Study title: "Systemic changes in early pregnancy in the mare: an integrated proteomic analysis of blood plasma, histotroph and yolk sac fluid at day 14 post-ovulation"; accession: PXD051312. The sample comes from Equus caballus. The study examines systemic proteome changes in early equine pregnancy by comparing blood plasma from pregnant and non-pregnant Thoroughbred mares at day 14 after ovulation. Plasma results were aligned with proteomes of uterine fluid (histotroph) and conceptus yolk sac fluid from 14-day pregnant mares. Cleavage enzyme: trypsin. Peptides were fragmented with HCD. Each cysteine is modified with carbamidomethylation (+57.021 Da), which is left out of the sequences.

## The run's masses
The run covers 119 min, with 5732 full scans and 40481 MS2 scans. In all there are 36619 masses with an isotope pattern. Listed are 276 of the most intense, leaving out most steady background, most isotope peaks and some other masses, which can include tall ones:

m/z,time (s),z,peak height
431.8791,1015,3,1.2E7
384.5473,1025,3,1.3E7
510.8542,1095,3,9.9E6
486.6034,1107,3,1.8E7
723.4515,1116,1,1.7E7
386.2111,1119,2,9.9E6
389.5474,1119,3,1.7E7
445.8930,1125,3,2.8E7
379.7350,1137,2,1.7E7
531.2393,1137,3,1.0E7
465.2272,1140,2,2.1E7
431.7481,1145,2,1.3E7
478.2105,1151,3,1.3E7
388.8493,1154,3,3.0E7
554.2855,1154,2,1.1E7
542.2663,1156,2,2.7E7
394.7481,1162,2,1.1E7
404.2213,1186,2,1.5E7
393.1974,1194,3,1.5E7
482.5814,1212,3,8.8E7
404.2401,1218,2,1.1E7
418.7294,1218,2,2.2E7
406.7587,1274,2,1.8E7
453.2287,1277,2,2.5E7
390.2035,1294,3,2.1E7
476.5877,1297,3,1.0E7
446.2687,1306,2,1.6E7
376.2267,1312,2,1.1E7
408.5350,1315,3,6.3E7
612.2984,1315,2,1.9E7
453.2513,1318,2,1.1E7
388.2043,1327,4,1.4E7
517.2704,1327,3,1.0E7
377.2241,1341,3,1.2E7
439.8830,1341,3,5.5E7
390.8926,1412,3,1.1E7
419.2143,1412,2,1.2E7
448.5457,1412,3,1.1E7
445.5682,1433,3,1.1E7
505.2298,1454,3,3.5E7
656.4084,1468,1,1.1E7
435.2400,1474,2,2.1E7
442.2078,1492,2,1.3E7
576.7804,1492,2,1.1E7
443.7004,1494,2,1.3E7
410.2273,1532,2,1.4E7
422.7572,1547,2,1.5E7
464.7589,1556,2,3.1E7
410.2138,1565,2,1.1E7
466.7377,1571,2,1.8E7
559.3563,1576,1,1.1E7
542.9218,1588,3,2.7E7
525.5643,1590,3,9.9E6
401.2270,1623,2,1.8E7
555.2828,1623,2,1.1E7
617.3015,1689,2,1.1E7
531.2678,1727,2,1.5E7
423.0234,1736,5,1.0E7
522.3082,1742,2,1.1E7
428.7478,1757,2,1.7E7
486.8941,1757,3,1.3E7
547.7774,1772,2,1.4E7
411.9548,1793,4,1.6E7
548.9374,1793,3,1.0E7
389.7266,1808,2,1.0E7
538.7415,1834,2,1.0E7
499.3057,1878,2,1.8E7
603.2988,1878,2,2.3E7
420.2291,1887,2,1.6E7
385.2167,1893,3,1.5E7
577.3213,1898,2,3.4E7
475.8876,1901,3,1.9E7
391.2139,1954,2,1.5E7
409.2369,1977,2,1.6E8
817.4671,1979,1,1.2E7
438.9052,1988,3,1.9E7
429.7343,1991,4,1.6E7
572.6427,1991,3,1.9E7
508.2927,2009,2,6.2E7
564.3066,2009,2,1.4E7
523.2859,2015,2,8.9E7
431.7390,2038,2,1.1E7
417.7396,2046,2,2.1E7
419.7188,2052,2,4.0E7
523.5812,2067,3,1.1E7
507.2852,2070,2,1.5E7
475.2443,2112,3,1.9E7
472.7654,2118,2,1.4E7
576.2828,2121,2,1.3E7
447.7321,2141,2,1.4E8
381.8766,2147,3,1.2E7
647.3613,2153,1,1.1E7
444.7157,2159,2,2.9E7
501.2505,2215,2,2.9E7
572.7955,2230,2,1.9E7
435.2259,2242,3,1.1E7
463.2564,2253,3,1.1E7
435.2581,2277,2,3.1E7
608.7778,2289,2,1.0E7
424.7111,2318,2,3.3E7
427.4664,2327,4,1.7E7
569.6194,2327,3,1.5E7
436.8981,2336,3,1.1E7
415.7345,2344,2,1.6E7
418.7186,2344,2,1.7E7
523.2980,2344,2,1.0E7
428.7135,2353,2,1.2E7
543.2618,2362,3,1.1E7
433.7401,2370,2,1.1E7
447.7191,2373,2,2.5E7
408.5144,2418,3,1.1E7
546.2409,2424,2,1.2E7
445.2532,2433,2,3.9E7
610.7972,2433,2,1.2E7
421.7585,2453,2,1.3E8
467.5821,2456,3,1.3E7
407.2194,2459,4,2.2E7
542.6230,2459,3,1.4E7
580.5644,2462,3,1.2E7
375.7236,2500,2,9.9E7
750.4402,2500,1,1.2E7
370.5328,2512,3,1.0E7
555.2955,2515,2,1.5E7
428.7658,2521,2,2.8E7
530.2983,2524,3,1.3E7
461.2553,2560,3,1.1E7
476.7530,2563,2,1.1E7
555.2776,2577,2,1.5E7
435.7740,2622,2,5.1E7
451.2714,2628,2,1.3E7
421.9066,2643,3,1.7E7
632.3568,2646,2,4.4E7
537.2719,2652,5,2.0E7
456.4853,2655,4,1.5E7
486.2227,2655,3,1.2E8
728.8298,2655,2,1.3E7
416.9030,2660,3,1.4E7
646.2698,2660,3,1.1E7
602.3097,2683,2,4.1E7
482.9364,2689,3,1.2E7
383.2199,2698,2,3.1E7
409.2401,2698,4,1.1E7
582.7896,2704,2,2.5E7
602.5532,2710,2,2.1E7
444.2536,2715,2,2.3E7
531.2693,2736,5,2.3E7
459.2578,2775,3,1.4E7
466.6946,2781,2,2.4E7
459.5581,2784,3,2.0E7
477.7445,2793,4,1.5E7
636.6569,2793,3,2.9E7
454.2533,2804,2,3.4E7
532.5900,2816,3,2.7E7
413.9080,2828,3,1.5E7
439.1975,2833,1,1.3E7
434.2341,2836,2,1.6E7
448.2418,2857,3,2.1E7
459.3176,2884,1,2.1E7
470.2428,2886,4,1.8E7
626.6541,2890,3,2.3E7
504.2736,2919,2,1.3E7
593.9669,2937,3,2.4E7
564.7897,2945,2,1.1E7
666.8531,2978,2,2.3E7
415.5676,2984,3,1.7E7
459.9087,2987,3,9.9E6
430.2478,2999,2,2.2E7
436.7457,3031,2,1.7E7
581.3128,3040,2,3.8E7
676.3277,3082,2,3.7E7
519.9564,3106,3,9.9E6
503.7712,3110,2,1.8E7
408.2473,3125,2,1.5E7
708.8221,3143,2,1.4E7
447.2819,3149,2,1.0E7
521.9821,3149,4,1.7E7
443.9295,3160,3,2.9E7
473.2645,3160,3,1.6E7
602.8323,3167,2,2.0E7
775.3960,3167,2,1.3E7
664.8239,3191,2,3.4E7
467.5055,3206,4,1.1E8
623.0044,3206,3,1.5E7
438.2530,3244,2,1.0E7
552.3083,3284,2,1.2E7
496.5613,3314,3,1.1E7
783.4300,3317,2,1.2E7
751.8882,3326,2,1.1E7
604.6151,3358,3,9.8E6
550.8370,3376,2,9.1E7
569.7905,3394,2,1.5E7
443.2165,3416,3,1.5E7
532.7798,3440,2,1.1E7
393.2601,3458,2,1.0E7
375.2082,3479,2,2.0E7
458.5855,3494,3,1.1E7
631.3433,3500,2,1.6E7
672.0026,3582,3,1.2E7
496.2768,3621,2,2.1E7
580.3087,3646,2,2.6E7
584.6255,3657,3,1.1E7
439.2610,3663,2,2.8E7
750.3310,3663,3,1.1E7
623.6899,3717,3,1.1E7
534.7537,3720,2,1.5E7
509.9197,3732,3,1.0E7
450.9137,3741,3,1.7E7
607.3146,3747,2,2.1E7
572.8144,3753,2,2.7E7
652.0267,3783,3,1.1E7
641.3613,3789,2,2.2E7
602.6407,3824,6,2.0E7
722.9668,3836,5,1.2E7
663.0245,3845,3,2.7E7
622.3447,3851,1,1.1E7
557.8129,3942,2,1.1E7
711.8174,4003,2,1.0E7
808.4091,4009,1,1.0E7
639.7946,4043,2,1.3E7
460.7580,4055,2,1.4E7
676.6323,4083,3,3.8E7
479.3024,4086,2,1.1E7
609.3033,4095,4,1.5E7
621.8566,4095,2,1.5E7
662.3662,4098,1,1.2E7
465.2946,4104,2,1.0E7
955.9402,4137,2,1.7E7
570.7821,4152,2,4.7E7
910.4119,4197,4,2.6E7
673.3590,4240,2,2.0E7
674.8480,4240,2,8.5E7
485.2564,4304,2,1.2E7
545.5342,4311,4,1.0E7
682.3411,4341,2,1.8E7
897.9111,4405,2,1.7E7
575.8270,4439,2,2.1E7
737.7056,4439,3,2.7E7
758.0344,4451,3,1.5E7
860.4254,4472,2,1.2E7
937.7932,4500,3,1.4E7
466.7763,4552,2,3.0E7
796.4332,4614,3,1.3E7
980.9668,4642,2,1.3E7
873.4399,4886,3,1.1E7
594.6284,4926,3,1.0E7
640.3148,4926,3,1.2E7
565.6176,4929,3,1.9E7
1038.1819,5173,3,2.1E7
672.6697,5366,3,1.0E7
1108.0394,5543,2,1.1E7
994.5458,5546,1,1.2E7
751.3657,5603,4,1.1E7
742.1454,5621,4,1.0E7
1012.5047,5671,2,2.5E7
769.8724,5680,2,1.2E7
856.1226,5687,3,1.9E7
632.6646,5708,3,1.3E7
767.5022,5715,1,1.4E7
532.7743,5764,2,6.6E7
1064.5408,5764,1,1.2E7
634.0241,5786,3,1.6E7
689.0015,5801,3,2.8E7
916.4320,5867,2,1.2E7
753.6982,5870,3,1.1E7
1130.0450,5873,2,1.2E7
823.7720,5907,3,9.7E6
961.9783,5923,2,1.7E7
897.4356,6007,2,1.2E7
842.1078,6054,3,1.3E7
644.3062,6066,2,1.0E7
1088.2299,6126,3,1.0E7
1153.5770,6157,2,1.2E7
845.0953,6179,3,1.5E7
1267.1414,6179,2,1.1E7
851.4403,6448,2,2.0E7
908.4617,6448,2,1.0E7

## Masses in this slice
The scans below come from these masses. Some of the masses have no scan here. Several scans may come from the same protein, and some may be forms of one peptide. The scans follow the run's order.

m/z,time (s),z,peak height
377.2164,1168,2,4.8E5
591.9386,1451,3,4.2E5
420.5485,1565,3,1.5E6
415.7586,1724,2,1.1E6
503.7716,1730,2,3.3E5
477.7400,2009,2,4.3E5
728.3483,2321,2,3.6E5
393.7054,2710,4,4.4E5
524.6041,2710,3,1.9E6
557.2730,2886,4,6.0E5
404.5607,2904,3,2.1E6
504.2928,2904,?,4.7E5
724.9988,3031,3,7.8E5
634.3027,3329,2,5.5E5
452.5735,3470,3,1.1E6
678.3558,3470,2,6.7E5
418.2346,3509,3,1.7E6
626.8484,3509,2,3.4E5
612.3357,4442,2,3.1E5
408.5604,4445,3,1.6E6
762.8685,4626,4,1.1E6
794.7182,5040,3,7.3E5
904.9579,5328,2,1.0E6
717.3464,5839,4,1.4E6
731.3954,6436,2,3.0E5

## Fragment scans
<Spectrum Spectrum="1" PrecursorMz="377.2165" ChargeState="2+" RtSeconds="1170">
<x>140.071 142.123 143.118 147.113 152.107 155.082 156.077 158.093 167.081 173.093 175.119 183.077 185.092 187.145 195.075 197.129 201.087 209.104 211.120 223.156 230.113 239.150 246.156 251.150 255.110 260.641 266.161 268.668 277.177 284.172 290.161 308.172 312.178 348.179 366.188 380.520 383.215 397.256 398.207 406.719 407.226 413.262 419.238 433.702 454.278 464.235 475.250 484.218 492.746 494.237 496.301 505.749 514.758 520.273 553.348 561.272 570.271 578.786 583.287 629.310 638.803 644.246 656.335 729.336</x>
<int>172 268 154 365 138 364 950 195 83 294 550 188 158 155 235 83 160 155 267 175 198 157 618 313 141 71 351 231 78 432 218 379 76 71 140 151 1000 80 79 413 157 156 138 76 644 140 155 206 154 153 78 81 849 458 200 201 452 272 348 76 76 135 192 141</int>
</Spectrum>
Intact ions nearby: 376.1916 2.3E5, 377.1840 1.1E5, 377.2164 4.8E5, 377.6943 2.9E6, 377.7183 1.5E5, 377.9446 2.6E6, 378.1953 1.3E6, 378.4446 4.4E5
Marked peaks: 147.113: y1 +K | 284.172: y2 +H | 397.256: y3 +L | 454.278: y4 +G | 553.348: y5 +V | 277.177: y5 2+ | 201.087: b2 +EA | 266.161: y2-H2O | 183.077: b2-H2O | 173.093: a2
Leading candidate: EAVGLHK (confidence 98%)
Protein: Beta-mannosidase (MANBA, A0A9L0TSA5)

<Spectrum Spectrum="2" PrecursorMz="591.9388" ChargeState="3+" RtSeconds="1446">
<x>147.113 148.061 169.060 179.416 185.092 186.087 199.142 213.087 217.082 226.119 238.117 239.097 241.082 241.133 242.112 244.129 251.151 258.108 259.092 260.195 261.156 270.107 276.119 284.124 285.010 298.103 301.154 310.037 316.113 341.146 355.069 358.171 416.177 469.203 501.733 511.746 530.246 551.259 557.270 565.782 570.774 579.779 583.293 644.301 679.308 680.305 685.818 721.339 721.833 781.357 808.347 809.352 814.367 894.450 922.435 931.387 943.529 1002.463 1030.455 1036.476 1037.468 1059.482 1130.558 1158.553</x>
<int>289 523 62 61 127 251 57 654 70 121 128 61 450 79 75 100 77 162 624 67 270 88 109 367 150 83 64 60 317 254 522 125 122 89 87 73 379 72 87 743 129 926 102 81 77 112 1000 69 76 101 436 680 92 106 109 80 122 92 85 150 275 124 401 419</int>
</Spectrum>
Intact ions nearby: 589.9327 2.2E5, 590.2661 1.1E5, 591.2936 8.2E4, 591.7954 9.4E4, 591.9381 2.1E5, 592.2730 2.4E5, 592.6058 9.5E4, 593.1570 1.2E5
Marked peaks: 148.061: y1 +E | 276.119: y2 +Q | 301.154: b3 +KGD | 416.177: b4 +D | 1002.463: b9 | 501.733: b9 2+ | 1059.482: b10 +G | 530.246: b10 2+ | 1158.553: b11 +V | 579.779: b11 2+ | 685.818: b13 2+ +PD | 721.339: b14 2+ +A | 258.108: y2-H2O | 259.092: y2-NH3 | 316.113: y3-NH3 | 284.124: b3-NH3 | 570.774: b11-H2O 2+ | 1130.558: a11 | 185.092: int PD-CO | 186.087: int GQ | 213.087: int PD | 226.119: int SGV-H2O | 244.129: int SGV | 341.146: int PDAG | 469.203: int PDAGQ
Leading candidate: KGDDQSRQSGVPDAGQE (confidence 99%)
Protein: T-complex protein 1 subunit gamma (CCT3, F6V3D5)

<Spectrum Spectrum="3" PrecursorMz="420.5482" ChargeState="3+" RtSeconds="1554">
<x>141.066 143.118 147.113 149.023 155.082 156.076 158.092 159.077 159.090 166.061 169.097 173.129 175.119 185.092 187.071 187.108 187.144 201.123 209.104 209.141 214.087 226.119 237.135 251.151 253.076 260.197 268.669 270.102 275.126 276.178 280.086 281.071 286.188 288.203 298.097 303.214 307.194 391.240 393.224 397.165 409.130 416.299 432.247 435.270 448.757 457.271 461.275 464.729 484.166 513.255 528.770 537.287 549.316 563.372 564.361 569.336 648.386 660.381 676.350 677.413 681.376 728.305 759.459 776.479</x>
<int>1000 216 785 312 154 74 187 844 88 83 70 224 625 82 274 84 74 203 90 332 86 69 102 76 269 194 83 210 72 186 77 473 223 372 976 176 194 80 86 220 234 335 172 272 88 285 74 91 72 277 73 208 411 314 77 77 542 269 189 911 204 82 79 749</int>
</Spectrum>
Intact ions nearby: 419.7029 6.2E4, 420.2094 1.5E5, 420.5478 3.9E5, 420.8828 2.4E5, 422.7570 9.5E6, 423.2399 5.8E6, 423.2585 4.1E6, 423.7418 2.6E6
Marked peaks: 147.113: y1 +K | 303.214: y2 +R | 416.299: y3 +I | 563.372: y4 +F | 677.413: y5 +N | 776.479: y6 +V | 457.271: y7 2+ +H | 537.287: y8 2+ +C | 187.071: b2 +GE | 484.166: b4 +CH | 286.188: y2-NH3 | 660.381: y5-NH3 | 759.459: y6-NH3 | 448.757: y7-NH3 2+ | 528.770: y8-NH3 2+ | 159.077: a2 | 397.165: int CHV
Leading candidate: GECHVNFIRK (confidence 99%)
Protein: Beta-mannosidase (MANBA, A0A9L0TSA5)

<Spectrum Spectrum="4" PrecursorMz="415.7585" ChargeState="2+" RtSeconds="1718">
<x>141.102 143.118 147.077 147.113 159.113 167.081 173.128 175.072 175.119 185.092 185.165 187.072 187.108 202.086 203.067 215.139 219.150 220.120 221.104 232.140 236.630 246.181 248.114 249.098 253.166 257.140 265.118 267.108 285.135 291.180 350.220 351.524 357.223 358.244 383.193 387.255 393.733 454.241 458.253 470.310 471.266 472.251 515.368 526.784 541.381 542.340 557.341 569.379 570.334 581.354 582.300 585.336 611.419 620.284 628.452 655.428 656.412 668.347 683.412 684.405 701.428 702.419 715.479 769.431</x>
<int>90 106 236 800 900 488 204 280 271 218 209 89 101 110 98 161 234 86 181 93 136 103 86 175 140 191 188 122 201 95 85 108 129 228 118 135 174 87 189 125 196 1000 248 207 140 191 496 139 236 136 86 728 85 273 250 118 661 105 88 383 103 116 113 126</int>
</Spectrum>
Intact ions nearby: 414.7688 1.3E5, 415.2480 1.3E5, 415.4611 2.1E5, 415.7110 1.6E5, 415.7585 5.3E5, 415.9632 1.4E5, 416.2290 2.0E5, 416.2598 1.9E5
Marked peaks: 147.113: y1 +K | 246.181: y2 +V | 515.368: y4 +RL | 628.452: y5 +I | 715.479: y6 +S | 358.244: y6 2+ | 203.067: b2 +DS | 472.251: b4 +IR | 236.630: b4 2+ | 585.336: b5 +L | 684.405: b6 +V | 611.419: y5-NH3 | 454.241: b4-H2O | 175.072: a2 | 557.341: a5 | 656.412: a6 | 357.223: int SIR | 470.310: int SIRL
Leading candidate: DSIRLVK (confidence 99%)
Protein: Protein transport protein Sec61 subunit gamma (SEC61G, F6XB05)

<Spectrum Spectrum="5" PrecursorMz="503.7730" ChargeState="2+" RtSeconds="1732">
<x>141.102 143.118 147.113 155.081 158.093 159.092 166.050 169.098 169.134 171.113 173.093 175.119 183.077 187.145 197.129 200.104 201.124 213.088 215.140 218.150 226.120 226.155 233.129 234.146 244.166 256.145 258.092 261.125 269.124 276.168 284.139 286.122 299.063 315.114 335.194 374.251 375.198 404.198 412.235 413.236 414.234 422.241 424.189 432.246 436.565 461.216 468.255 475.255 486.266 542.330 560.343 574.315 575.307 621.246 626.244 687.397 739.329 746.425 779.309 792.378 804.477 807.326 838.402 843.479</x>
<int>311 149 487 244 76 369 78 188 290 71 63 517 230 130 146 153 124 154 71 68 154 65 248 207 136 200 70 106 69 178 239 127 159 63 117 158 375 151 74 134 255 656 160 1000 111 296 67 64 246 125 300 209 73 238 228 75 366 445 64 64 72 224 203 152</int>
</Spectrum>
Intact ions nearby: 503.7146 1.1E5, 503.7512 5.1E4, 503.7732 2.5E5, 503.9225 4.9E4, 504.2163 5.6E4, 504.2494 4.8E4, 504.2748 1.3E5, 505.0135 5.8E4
Marked peaks: 147.113: y1 +K | 234.146: y2 +S | 335.194: y3 +T | 432.246: y4 +P | 560.343: y5 +K | 746.425: y6 +W | 843.479: y7 +P | 422.241: y7 2+ | 261.125: b2 +YP | 575.307: b4 +WK | 414.234: y4-H2O | 542.330: y5-H2O | 413.236: y7-H2O 2+ | 233.129: a2 | 412.235: int PWK | 159.092: immonium W
Leading candidate: YPWKPTSK (confidence 99%)
Protein: Beta-mannosidase (MANBA, A0A9L0TSA5)

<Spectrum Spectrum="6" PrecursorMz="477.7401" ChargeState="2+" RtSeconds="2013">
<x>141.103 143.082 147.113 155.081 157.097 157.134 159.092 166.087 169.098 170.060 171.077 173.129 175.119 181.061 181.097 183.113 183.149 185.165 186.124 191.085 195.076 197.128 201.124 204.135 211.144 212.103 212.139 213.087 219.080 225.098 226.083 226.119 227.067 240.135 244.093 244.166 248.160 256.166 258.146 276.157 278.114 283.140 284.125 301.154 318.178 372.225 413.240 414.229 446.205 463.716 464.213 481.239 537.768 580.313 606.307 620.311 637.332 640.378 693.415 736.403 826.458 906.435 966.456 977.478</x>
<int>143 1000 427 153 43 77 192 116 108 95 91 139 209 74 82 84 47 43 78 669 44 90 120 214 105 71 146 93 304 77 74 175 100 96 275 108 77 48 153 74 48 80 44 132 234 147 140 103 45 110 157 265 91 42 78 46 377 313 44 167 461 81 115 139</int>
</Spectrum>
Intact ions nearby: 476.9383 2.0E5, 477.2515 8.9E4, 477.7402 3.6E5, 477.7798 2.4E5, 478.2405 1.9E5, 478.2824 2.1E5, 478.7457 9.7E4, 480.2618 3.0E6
Marked peaks: 147.113: y1 +K | 204.135: y2 +G | 318.178: y3 +N | 481.239: y4 +Y | 580.313: y5 +V | 637.332: y6 +G | 736.403: y7 +V | 219.080: b2 +SM | 186.124: y2-H2O | 301.154: y3-NH3 | 464.213: y4-NH3 | 620.311: y6-NH3 | 191.085: a2 | 256.166: int VGV
Leading candidate: SMVGVYNGK (confidence 99%)
Protein: 40S ribosomal protein S15 (RPS15, A0A5F5PKB4)

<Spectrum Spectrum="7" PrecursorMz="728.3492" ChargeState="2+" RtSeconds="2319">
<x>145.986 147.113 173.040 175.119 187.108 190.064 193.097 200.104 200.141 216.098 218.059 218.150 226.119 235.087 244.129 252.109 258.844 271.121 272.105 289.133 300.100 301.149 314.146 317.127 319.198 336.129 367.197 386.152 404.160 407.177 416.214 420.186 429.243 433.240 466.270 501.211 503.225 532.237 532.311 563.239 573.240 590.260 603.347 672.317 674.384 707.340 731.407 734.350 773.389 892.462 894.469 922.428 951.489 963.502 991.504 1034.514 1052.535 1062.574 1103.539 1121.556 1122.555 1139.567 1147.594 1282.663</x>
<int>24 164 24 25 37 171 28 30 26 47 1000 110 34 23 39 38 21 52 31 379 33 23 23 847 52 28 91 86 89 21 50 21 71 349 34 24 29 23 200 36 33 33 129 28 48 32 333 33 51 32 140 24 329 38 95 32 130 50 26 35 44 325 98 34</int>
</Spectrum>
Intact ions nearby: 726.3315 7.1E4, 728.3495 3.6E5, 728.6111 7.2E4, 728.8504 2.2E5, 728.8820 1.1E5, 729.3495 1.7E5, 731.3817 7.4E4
Marked peaks: 147.113: y1 +K | 218.150: y2 +A | 319.198: y3 +T | 433.240: y4 +N | 532.311: y5 +V | 603.347: y6 +A | 674.384: y7 +A | 731.407: y8 +G | 894.469: y9 +Y | 951.489: y10 +G | 1052.535: y11 +T | 1139.567: y12 +S | 218.059: b2 +CG | 317.127: b3 +V | 404.160: b4 +S | 200.141: y2-H2O | 416.214: y4-NH3 | 1121.556: y12-H2O | 386.152: b4-H2O | 190.064: a2 | 289.133: a3 | 187.108: int VS | 200.104: int GAA | 216.098: int NT | 226.119: int GVS-H2O | 244.129: int GVS | 1122.555: y12-H2O M+1
Leading candidate: CGVSTGYGAAVNTAK (confidence 99%)
Protein: Alcohol dehydrogenase class-3 (ADH5, P19854)

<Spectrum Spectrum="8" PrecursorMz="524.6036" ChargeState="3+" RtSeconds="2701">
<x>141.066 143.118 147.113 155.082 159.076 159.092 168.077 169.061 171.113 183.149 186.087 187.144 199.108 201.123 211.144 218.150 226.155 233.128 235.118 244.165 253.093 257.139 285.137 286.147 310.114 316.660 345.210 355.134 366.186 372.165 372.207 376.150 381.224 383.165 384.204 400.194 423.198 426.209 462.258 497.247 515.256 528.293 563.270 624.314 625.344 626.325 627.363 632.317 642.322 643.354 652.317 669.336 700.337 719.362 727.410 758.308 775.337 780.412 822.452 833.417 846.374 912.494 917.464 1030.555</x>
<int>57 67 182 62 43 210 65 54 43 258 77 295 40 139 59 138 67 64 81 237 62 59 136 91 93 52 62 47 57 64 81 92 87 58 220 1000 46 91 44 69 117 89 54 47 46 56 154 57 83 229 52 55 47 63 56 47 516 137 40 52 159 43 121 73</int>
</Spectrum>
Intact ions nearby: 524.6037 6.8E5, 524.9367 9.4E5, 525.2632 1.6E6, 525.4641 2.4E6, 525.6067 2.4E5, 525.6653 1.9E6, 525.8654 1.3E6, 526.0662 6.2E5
Marked peaks: 147.113: y1 +K | 244.165: y2 +P | 381.224: y3 +H | 528.293: y4 +F | 627.363: y5 +V | 912.494: y8 +DAV | 400.194: b3 +REN | 497.247: b4 +P | 775.337: b6 +YD | 846.374: b7 +A | 226.155: y2-H2O | 383.165: b3-NH3 | 758.308: b6-NH3 | 376.150: int PYD | 384.204: int VFH
Leading candidate: RENPYDAVVFHPK (confidence 99%)
Protein: hydroxymethylbilane synthase (HMBS, A0A3Q2H2I1)

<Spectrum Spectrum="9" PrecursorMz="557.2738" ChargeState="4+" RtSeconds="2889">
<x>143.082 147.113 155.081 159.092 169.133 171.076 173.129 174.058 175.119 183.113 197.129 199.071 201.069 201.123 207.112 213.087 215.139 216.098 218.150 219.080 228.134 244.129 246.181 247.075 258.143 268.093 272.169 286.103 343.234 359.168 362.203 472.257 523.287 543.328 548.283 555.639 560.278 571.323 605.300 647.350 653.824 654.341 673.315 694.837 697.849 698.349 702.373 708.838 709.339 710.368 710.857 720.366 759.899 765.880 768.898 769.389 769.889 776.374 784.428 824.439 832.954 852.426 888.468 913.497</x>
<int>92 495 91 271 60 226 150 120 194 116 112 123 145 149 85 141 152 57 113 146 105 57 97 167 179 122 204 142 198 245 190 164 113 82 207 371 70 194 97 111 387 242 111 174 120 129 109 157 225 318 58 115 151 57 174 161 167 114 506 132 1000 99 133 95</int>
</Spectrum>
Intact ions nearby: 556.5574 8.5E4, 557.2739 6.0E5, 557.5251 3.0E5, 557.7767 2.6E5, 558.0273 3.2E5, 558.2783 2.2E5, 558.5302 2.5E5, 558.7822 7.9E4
Marked peaks: 147.113: y1 +K | 362.203: y3 +SQ | 548.283: y4 +W | 647.350: y5 +V | 697.849: y12 2+ | 359.168: b3 +SDR | 472.257: b4 +I | 571.323: b5 +V | 673.315: b12 2+ | 708.838: b13 2+ +A | 560.278: b15 3+ +YV | 258.143: y2-NH3 | 543.328: a5 | 159.092: immonium W | 698.349: y12 2+ M+1 | 709.339: b13 2+ M+1
Leading candidate: SDRIVTCGADRNAYVWSQK (confidence 99%)
Protein: Actin related protein 2/3 complex subunit 1A (A0A9L0S565)

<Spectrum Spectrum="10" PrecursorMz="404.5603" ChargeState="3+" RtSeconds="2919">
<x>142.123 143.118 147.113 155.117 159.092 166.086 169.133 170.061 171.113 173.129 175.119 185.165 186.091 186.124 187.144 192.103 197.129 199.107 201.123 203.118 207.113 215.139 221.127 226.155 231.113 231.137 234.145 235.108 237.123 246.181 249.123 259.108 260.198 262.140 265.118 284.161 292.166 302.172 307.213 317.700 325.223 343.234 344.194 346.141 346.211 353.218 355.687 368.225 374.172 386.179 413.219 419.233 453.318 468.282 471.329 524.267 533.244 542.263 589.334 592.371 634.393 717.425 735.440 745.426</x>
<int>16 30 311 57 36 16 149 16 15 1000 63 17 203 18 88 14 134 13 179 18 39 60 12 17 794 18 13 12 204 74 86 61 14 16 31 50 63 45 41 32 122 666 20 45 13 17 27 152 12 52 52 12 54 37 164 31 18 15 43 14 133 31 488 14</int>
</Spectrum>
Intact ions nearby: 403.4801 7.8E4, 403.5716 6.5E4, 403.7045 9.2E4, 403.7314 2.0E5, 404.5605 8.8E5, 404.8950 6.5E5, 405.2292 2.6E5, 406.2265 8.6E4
Marked peaks: 147.113: y1 +K | 246.181: y2 +V | 343.234: y3 +P | 471.329: y4 +K | 634.393: y5 +Y | 317.700: y5 2+ | 735.440: y6 +T | 368.225: y6 2+ | 468.282: y8 2+ +SI | 325.223: y3-H2O | 453.318: y4-H2O | 717.425: y6-H2O | 259.108: b2-H2O | 346.141: b3-H2O | 249.123: a2 | 284.161: int SIT-H2O | 302.172: int SIT
Leading candidate: EFSITYKPVK (confidence 99%)
Protein: 40S ribosomal protein S15 (RPS15, A0A5F5PKB4)

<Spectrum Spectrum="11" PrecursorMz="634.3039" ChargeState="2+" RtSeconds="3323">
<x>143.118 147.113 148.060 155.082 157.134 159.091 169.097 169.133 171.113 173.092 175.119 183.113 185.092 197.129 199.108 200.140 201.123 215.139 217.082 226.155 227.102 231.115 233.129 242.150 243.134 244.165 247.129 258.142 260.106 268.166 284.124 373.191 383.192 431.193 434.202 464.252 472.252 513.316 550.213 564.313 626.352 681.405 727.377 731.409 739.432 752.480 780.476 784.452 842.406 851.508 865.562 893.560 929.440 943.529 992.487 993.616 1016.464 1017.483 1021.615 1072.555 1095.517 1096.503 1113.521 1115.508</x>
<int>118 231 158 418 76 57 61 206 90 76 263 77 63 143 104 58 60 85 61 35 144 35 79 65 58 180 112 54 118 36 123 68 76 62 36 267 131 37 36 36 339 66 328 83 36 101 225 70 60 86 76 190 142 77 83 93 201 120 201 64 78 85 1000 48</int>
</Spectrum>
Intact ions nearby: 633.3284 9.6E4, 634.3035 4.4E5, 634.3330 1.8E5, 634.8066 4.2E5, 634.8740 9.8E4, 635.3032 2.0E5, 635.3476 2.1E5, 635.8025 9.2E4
Marked peaks: 175.119: y1 +R | 564.313: y4 +IFE | 727.377: y5 +Y | 842.406: y6 +D | 929.440: y7 +S | 1016.464: y8 +S | 1113.521: y9 +P | 155.082: b2 +GP | 434.202: y3-NH3 | 1095.517: y9-H2O | 1096.503: y9-NH3 | 550.213: int PSSDY
Leading candidate: GPPSSDYIFER (confidence 99%)
Protein: Ornithine aminotransferase (OAT, A0A3Q2LQ87)

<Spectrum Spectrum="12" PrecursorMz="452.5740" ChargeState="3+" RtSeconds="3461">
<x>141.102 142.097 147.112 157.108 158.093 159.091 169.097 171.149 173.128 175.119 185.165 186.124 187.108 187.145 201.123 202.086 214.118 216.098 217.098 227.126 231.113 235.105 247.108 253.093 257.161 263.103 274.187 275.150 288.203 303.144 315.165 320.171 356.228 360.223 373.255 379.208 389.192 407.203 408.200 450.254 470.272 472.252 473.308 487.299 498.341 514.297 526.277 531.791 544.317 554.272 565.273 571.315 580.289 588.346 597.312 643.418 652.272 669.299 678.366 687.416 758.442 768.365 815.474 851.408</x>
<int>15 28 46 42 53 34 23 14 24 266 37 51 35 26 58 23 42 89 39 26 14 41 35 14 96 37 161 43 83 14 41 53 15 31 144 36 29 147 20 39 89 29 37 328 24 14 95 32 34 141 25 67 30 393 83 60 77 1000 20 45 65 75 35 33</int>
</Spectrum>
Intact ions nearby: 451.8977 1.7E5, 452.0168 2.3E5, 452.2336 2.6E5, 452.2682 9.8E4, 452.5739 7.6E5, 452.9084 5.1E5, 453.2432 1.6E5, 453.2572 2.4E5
Marked peaks: 175.119: y1 +R | 274.187: y2 +V | 373.255: y3 +V | 487.299: y4 +N | 588.346: y5 +T | 687.416: y6 +V | 320.171: b2 +RY | 407.203: b3 +S | 554.272: b4 +F | 669.299: b5 +D | 768.365: b6 +V | 157.108: y1-H2O | 158.093: y1-NH3 | 257.161: y2-NH3 | 356.228: y3-NH3 | 470.272: y4-NH3 | 571.315: y5-NH3 | 303.144: b2-NH3 | 389.192: b3-H2O | 652.272: b5-NH3 | 851.408: b7-H2O | 379.208: a3 | 526.277: a4 | 173.128: int VT-CO | 186.124: int NV-CO | 201.123: int VT | 214.118: int NV | 216.098: int TN | 217.098: int SF-H2O | 235.105: int SF | 263.103: int FD | 315.165: int VTN
Leading candidate: RYSFDVTNVVR (confidence 99%)
Protein: Beta-mannosidase (MANBA, A0A9L0TSA5)

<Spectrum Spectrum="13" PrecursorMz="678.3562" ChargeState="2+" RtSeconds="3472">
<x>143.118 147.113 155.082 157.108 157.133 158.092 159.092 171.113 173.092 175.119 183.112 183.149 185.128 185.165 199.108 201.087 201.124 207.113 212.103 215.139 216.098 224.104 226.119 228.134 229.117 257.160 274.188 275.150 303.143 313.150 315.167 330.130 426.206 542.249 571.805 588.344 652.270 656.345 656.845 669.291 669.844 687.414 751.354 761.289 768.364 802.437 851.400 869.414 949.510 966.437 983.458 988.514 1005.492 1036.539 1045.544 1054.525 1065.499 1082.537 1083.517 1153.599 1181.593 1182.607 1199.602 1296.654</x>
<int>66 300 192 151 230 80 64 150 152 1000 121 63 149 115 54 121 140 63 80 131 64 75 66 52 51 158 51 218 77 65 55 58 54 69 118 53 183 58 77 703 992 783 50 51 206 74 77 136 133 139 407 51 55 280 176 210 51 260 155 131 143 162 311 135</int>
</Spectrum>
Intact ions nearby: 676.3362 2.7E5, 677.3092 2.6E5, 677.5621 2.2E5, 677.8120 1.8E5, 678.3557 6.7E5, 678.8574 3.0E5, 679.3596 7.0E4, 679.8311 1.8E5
Same neutral mass as scan 12, at another charge and at about the same time. The peaks in common include scan 12's b5, b6, y1, y2, y5 and y6.
Marked peaks: 175.119: y1 +R | 274.188: y2 +V | 588.344: y5 +TNV | 687.414: y6 +V | 802.437: y7 +D | 949.510: y8 +F | 1036.539: y9 +S | 1199.602: y10 +Y | 669.291: b5 | 768.364: b6 +V | 869.414: b7 +T | 983.458: b8 +N | 1082.537: b9 +V | 1181.593: b10 +V | 157.108: y1-H2O | 158.092: y1-NH3 | 257.160: y2-NH3 | 303.143: b2-NH3 | 652.270: b5-NH3 | 851.400: b7-H2O | 426.206: b7-H2O 2+ | 966.437: b8-NH3 | 1065.499: b9-NH3 | 1054.525: a9 | 1153.599: a10 | 669.844: parent-NH3 2+ | 183.112: int VT-H2O | 201.124: int VT | 216.098: int TN | 315.167: int VTN
Leading candidate: RYSFDVTNVVR (confidence 99%)
Protein: Beta-mannosidase (MANBA, A0A9L0TSA5)

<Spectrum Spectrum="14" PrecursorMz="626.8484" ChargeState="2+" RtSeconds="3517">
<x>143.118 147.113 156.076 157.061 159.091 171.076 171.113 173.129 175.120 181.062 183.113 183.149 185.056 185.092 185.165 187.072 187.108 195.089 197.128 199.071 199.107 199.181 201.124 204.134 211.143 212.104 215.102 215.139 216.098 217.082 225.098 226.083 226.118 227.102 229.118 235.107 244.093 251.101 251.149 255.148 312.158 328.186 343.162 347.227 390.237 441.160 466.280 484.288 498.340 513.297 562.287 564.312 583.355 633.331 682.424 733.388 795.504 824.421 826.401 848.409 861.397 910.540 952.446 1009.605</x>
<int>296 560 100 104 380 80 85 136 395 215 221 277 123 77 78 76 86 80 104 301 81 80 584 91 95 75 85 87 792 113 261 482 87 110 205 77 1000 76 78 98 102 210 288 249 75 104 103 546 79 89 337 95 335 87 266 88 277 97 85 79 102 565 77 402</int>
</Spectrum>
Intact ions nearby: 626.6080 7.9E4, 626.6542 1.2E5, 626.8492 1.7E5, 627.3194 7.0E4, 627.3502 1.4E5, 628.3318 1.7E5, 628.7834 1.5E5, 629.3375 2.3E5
Marked peaks: 147.113: y1 +K | 347.227: y3 +SL | 484.288: y4 +H | 583.355: y5 +V | 682.424: y6 +V | 795.504: y7 +L | 910.540: y8 +D | 1009.605: y9 +V | 244.093: b2 +NE | 343.162: b3 +V | 466.280: y4-H2O | 226.083: b2-H2O | 441.160: b4-NH3 | 216.098: a2 | 173.129: int SL-CO | 183.113: int SL-H2O | 187.108: int VD-CO | 201.124: int SL | 215.102: int VD | 225.098: int HS | 229.118: int EV | 328.186: int VDL
Leading candidate: NEVDLVVHSLK (confidence 99%)
Protein: hydroxymethylbilane synthase (HMBS, A0A3Q2H2I1)

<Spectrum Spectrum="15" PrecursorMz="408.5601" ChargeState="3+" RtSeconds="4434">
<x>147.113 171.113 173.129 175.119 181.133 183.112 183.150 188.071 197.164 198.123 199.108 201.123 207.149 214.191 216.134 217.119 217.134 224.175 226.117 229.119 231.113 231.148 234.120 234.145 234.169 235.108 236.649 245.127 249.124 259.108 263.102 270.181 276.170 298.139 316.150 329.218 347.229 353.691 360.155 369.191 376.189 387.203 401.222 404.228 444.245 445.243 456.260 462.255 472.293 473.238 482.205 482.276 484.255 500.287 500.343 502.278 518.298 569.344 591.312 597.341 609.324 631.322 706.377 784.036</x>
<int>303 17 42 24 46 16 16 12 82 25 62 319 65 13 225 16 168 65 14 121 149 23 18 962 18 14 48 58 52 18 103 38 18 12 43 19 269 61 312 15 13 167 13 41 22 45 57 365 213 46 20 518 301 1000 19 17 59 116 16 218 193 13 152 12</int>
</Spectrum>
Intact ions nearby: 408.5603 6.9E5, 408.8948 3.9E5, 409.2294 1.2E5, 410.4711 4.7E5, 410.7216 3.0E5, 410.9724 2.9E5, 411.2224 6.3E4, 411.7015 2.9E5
Marked peaks: 147.113: y1 +K | 234.145: y2 +S | 347.229: y3 +I | 462.255: y4 +D | 609.324: y5 +F | 706.377: y6 +P | 353.691: y6 2+ | 518.298: b4 | 216.134: y2-H2O | 217.119: y2-NH3 | 329.218: y3-H2O | 444.245: y4-H2O | 591.312: y5-H2O | 259.108: b2-H2O | 387.203: b3-H2O | 500.287: b4-H2O | 597.341: b5-H2O | 249.124: a2 | 173.129: int IS-CO | 183.112: int IS-H2O | 201.123: int IS | 217.134: int PF-CO | 229.119: int DI | 235.108: int FD-CO | 245.127: int PF | 263.102: int FD | 276.170: int FK | 298.139: int DIS-H2O | 316.150: int DIS | 360.155: int PFD | 376.189: int FDI | 473.238: int IPFD
Leading candidate: EFKIPFDISK (confidence 99%)
Protein: Beta-mannosidase (MANBA, A0A9L0TSA5)

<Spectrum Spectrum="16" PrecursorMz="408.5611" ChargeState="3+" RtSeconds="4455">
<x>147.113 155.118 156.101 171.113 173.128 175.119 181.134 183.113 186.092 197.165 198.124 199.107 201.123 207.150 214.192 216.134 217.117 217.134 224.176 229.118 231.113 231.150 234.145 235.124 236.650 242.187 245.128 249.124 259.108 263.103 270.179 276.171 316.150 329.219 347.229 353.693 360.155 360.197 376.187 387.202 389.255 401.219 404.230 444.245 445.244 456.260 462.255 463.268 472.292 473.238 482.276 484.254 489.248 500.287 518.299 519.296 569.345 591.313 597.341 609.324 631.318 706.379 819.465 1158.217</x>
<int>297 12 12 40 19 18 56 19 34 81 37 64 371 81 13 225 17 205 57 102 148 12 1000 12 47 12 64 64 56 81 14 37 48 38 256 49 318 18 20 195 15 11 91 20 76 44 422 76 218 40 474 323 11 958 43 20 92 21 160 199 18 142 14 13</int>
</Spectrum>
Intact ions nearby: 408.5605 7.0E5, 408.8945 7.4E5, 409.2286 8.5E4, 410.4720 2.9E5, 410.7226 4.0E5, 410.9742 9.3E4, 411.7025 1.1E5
Same precursor as scan 15 and at about the same time. Recurring here: scan 15's b4, y1, y2, y3, y4, y5, y6 and y6 2+.
Marked peaks: 147.113: y1 +K | 234.145: y2 +S | 347.229: y3 +I | 462.255: y4 +D | 609.324: y5 +F | 706.379: y6 +P | 353.693: y6 2+ | 819.465: y7 +I | 518.299: b4 | 216.134: y2-H2O | 217.117: y2-NH3 | 329.219: y3-H2O | 444.245: y4-H2O | 591.313: y5-H2O | 259.108: b2-H2O | 387.202: b3-H2O | 500.287: b4-H2O | 597.341: b5-H2O | 249.124: a2 | 173.128: int IS-CO | 183.113: int IS-H2O | 201.123: int IS | 214.192: int KI-CO | 217.134: int PF-CO | 229.118: int DI | 242.187: int KI | 245.128: int PF | 263.103: int FD | 276.171: int FK | 316.150: int DIS | 360.155: int PFD | 376.187: int FDI | 389.255: int FKI | 473.238: int IPFD
Leading candidate: EFKIPFDISK (confidence 99%)
Protein: Beta-mannosidase (MANBA, A0A9L0TSA5)

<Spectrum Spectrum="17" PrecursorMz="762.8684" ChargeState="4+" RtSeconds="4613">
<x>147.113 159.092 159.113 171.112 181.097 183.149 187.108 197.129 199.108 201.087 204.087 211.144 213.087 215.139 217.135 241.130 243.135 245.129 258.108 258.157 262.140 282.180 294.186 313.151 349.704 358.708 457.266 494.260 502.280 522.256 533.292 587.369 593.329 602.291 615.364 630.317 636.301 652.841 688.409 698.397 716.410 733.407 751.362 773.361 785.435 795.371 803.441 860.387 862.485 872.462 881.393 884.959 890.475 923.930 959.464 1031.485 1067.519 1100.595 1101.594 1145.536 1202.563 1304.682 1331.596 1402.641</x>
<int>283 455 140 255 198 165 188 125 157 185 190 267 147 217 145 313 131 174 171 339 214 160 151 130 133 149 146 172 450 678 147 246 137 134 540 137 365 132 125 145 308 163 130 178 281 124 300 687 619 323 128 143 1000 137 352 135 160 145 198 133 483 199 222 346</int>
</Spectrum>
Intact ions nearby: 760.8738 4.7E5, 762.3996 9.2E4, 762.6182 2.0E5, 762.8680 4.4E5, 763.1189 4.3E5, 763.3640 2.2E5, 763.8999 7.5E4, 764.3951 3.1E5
Marked peaks: 147.113: y1 +K | 262.140: y2 +D | 522.256: y4 +PY | 636.301: y5 +N | 773.361: y6 +H | 860.387: y7 +S | 959.464: y8 +V | 1145.536: y9 +W | 1202.563: y10 +G | 1331.596: y11 +E | 1402.641: y12 +A | 751.362: y13 2+ +V | 258.157: b2 +TR | 502.280: b4 +PF | 615.364: b5 +I | 716.410: b6 +T | 358.708: b6 2+ | 803.441: b7 +S | 890.475: b8 +S | 494.260: b9 2+ +P | 630.317: b12 2+ +TNG | 241.130: b2-NH3 | 698.397: b6-H2O | 349.704: b6-H2O 2+ | 785.435: b7-H2O | 872.462: b8-H2O | 587.369: a5 | 862.485: a8 | 159.113: int SV-CO | 171.112: int VA | 181.097: int PT-H2O | 187.108: int SV | 197.129: int IT-H2O | 199.108: int PT | 201.087: int AE | 215.139: int IT | 217.135: int PF-CO | 245.129: int PF | 258.108: int GAE | 313.151: int PTN | 159.092: immonium W
Leading candidate: TRPFITSSPTNGAESVAEGWVSHNPYDK with an M+1 precursor (confidence 98%)
Protein: Beta-mannosidase (MANBA, A0A9L0TSA5)

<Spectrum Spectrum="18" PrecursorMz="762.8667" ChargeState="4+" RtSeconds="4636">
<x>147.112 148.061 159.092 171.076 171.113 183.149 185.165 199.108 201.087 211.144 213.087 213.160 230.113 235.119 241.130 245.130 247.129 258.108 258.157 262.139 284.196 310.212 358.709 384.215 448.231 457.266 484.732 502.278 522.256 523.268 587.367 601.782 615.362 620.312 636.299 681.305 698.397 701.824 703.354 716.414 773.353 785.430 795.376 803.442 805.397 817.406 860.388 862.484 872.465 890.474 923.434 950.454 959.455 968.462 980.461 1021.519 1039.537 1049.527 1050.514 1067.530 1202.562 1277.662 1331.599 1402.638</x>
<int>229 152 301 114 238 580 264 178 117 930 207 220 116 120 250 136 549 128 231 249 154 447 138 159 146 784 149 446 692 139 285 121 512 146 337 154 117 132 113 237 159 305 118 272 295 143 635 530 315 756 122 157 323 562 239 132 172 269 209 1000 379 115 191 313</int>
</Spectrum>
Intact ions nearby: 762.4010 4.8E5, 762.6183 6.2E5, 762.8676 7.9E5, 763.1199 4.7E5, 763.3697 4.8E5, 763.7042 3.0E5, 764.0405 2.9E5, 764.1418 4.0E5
Marked peaks: 147.112: y1 +K | 262.139: y2 +D | 522.256: y4 +PY | 636.299: y5 +N | 773.353: y6 +H | 860.388: y7 +S | 959.455: y8 +V | 1202.562: y10 +GW | 601.782: y10 2+ | 1331.599: y11 +E | 1402.638: y12 +A | 701.824: y12 2+ | 923.434: y17 2+ | 258.157: b2 +TR | 502.278: b4 +PF | 615.362: b5 +I | 716.414: b6 +T | 358.709: b6 2+ | 803.442: b7 +S | 890.474: b8 +S | 241.130: b2-NH3 | 698.397: b6-H2O | 785.430: b7-H2O | 872.465: b8-H2O | 587.367: a5 | 862.484: a8 | 171.113: int VA | 199.108: int PT | 201.087: int AE | 245.130: int PF | 258.108: int GAE | 159.092: immonium W
Leading candidate: TRPFITSSPTNGAESVAEGWVSHNPYDK with an M+1 precursor (confidence 70%); else TRPFITSSPTN[Deamidated]GAESVAEGWVSHNPYDK (confidence 30%)
Protein: Beta-mannosidase (MANBA, A0A9L0TSA5)

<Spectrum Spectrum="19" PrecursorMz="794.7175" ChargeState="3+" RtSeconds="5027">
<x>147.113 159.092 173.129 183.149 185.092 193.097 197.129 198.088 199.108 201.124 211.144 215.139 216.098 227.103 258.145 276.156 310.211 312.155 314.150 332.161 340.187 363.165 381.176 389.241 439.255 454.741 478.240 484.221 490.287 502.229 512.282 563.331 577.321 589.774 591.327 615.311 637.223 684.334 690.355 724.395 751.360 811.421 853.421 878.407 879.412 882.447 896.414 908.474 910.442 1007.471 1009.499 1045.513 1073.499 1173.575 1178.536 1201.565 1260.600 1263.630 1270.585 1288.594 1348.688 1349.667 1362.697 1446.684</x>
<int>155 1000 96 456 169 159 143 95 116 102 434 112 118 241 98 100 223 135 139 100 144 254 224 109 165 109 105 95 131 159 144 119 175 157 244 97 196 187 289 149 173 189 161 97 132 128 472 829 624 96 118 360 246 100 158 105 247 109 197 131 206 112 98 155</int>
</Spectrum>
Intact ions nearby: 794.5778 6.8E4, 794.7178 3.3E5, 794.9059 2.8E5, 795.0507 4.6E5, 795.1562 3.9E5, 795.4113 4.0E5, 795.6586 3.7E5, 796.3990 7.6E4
Marked peaks: 147.113: y1 +K | 276.156: y2 +E | 389.241: y3 +L | 490.287: y4 +T | 577.321: y5 +S | 724.395: y6 +F | 811.421: y7 +S | 908.474: y8 +P | 454.741: y8 2+ | 690.355: b6 | 853.421: b7 +Y | 910.442: b8 +G | 1073.499: b9 +Y | 1201.565: b10 +Q | 1288.594: b11 +S | 258.145: y2-H2O | 1270.585: b11-H2O | 882.447: a8 | 1045.513: a9 | 1173.575: a10 | 1260.600: a11 | 314.150: int PSF-H2O | 332.161: int PSF | 159.092: immonium W
Leading candidate: ARFVSEYGYQSWPSFSTLEK (confidence 99%)
Protein: Beta-mannosidase (MANBA, A0A9L0TSA5)

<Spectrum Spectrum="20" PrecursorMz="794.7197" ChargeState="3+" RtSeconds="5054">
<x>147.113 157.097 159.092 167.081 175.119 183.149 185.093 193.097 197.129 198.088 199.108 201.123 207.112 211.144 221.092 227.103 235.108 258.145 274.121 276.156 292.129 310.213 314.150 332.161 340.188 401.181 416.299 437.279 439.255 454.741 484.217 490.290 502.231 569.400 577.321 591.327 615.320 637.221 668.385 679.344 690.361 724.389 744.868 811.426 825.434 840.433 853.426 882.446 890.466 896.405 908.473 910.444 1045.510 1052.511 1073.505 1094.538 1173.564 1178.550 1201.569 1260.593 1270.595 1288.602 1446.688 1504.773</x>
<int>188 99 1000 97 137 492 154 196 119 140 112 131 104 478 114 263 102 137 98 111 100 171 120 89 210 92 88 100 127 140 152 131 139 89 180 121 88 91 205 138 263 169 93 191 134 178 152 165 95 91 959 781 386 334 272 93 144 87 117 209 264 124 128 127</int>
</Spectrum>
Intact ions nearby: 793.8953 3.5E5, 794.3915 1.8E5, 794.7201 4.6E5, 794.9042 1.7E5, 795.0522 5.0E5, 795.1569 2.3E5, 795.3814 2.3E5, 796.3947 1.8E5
The same precursor as scan 19 and at about the same time. Shared peaks include that scan's y1, y2, y4, y5, y6, y7, y8 and y8 2+.
Marked peaks: 147.113: y1 +K | 276.156: y2 +E | 490.290: y4 +TL | 577.321: y5 +S | 724.389: y6 +F | 811.426: y7 +S | 908.473: y8 +P | 454.741: y8 2+ | 690.361: b6 | 853.426: b7 +Y | 910.444: b8 +G | 1073.505: b9 +Y | 1201.569: b10 +Q | 1288.602: b11 +S | 258.145: y2-H2O | 890.466: y8-H2O | 1270.595: b11-H2O | 882.446: a8 | 1045.510: a9 | 1173.564: a10 | 157.097: int PS-CO | 167.081: int PS-H2O | 185.093: int PS | 193.097: int YG-CO | 207.112: int SF-CO | 221.092: int YG | 235.108: int SF | 274.121: int SW | 292.129: int YQ | 314.150: int PSF-H2O | 332.161: int PSF | 159.092: immonium W
Leading candidate: ARFVSEYGYQSWPSFSTLEK (confidence 99%)
Protein: Beta-mannosidase (MANBA, A0A9L0TSA5)

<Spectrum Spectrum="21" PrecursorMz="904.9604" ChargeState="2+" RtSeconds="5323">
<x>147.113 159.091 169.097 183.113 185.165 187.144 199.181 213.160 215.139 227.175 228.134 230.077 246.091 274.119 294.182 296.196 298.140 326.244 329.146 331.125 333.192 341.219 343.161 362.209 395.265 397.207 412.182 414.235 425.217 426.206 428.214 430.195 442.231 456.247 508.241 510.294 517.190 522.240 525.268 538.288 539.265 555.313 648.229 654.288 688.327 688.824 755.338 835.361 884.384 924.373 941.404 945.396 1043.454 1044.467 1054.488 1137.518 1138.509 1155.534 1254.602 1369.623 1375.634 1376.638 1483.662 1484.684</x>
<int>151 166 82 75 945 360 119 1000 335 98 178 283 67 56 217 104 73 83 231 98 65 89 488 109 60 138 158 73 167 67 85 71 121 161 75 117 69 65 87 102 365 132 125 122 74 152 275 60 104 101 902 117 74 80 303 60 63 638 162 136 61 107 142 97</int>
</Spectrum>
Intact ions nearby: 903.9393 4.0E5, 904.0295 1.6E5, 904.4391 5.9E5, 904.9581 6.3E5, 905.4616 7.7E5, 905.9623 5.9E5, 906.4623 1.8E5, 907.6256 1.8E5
Marked peaks: 147.113: y1 +K | 294.182: y2 +F | 425.217: y3 +M | 539.265: y4 +N | 654.288: y5 +D | 755.338: y6 +T | 884.384: y7 +E | 941.404: y8 +G | 1054.488: y9 +I | 1155.534: y10 +T | 1254.602: y11 +V | 1369.623: y12 +D | 1483.662: y13 +N | 213.160: b2 +VL | 326.244: b3 +L | 555.313: b5 +ND | 522.240: y4-NH3 | 924.373: y8-NH3 | 1137.518: y10-H2O | 1138.509: y10-NH3 | 538.288: b5-NH3 | 185.165: a2 | 187.144: int TI-CO | 199.181: int LL-CO | 215.139: int TI | 227.175: int LL | 228.134: int LN | 230.077: int ND | 246.091: int NM | 329.146: int NDV | 331.125: int TDN | 341.219: int LLN | 343.161: int LND | 430.195: int NDVT | 442.231: int LNDV | 456.247: int LLND
Leading candidate: VLLNDVTIGETDNMFK (confidence 99%)
Protein: Beta-mannosidase (MANBA, A0A9L0TSA5)

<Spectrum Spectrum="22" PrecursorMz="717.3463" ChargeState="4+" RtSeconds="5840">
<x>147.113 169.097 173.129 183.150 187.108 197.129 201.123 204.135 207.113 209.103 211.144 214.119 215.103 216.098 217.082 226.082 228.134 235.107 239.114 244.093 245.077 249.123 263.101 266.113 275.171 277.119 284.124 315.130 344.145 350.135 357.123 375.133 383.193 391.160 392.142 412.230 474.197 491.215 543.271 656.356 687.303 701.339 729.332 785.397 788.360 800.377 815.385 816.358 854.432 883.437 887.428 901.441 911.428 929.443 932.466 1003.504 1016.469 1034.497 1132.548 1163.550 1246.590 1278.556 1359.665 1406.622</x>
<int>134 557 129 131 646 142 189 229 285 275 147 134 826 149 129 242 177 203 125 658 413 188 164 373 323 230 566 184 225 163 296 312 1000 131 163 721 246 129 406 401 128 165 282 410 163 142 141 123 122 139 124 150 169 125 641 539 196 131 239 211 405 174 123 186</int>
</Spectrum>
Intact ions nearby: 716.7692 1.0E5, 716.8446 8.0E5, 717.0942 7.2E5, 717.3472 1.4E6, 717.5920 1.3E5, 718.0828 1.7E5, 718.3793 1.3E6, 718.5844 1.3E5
Marked peaks: 147.113: y1 +K | 204.135: y2 +G | 275.171: y3 +A | 412.230: y4 +H | 543.271: y5 +M | 656.356: y6 +L | 785.397: y7 +E | 932.466: y8 +F | 1003.504: y9 +A | 1132.548: y10 +E | 1246.590: y11 +N | 1359.665: y12 +I | 215.103: b2 +VD | 344.145: b3 +E | 491.215: b4 +F | 187.108: a2 | 315.130: int NEA | 350.135: int SFD | 391.160: int FDQ
Leading candidate: VDEFVTHSLSFDQINEAFELMHAGK with an M+2 precursor (confidence 99%)
Protein: Alcohol dehydrogenase class-3 (ADH5, P19854)

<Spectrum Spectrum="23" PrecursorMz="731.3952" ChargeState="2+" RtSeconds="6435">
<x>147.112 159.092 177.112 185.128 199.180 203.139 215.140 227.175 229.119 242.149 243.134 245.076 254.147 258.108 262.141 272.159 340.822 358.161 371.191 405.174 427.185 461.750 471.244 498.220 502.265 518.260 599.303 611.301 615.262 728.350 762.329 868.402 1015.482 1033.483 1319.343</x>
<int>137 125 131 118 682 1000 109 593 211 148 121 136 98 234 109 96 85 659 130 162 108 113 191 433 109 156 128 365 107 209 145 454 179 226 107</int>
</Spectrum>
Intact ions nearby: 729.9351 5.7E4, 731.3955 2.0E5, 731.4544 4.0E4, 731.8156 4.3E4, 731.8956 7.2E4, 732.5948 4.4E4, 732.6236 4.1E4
Marked peaks: 203.139: y2 +LA | 229.119: b2 +LD | 358.161: b3 +E | 471.244: b4 +L | 599.303: b5 +Q | 728.350: b6 +E | 1033.483: b9 +FSA | 185.128: y2-H2O | 1015.482: b9-H2O | 272.159: int SAI | 371.191: int ELQ | 405.174: int QEF | 518.260: int LQEF
Leading candidate: LDELQEFSAIILA (confidence 99%)
Protein: hydroxymethylbilane synthase (HMBS, A0A3Q2H2I1)

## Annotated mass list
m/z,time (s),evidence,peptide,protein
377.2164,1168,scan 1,EAVGLHK,MANBA
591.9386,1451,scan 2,KGDDQSRQSGVPDAGQE,CCT3
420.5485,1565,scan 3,GECHVNFIRK,MANBA
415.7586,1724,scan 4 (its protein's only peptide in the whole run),DSIRLVK,SEC61G (rests on one peptide)
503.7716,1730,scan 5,YPWKPTSK,MANBA
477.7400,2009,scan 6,SMVGVYNGK,RPS15
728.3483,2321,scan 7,CGVSTGYGAAVNTAK,ADH5
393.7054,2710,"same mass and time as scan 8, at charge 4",RENPYDAVVFHPK,HMBS
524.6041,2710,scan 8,RENPYDAVVFHPK,HMBS
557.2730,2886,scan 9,SDRIVTCGADRNAYVWSQK,Actin related protein 2/3 complex subunit 1A (A0A9L0S565)
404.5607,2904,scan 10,EFSITYKPVK,RPS15
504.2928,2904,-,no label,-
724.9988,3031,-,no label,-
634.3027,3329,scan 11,GPPSSDYIFER,OAT
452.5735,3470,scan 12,RYSFDVTNVVR,MANBA
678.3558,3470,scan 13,RYSFDVTNVVR,MANBA
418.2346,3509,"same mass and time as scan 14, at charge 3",NEVDLVVHSLK,HMBS
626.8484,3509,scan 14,NEVDLVVHSLK,HMBS
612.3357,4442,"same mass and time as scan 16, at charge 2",EFKIPFDISK,MANBA
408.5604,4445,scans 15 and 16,EFKIPFDISK,MANBA
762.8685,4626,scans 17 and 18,TRPFITSSPTNGAESVAEGWVSHNPYDK with an M+1 precursor,MANBA
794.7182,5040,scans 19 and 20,ARFVSEYGYQSWPSFSTLEK,MANBA
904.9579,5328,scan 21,VLLNDVTIGETDNMFK,MANBA
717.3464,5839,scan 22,VDEFVTHSLSFDQINEAFELMHAGK with an M+2 precursor,ADH5
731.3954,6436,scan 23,LDELQEFSAIILA,HMBS

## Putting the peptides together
- Scans 1, 3, 5, 12, 13, 15, 16, 17, 18, 19, 20 and 21: 8 peptides of Beta-mannosidase (MANBA, A0A9L0TSA5). These scans cover residues 83-92, 109-135, 174-183, 503-530, 553-572, 799-805 and 860-867 of its 883 residues.
- Scans 6 and 10: 2 peptides of 40S ribosomal protein S15 (RPS15, A0A5F5PKB4). These scans cover residues 102-110 and 128-137 of its 155 residues.
- Scans 7 and 22: 2 peptides of Alcohol dehydrogenase class-3 (ADH5, P19854). These scans cover residues 174-188 and 342-366 of its 374 residues.
- Scans 8, 14 and 23: 3 peptides of hydroxymethylbilane synthase (HMBS, A0A3Q2H2I1). These scans cover residues 88-98, 116-128 and 177-189 of its 343 residues.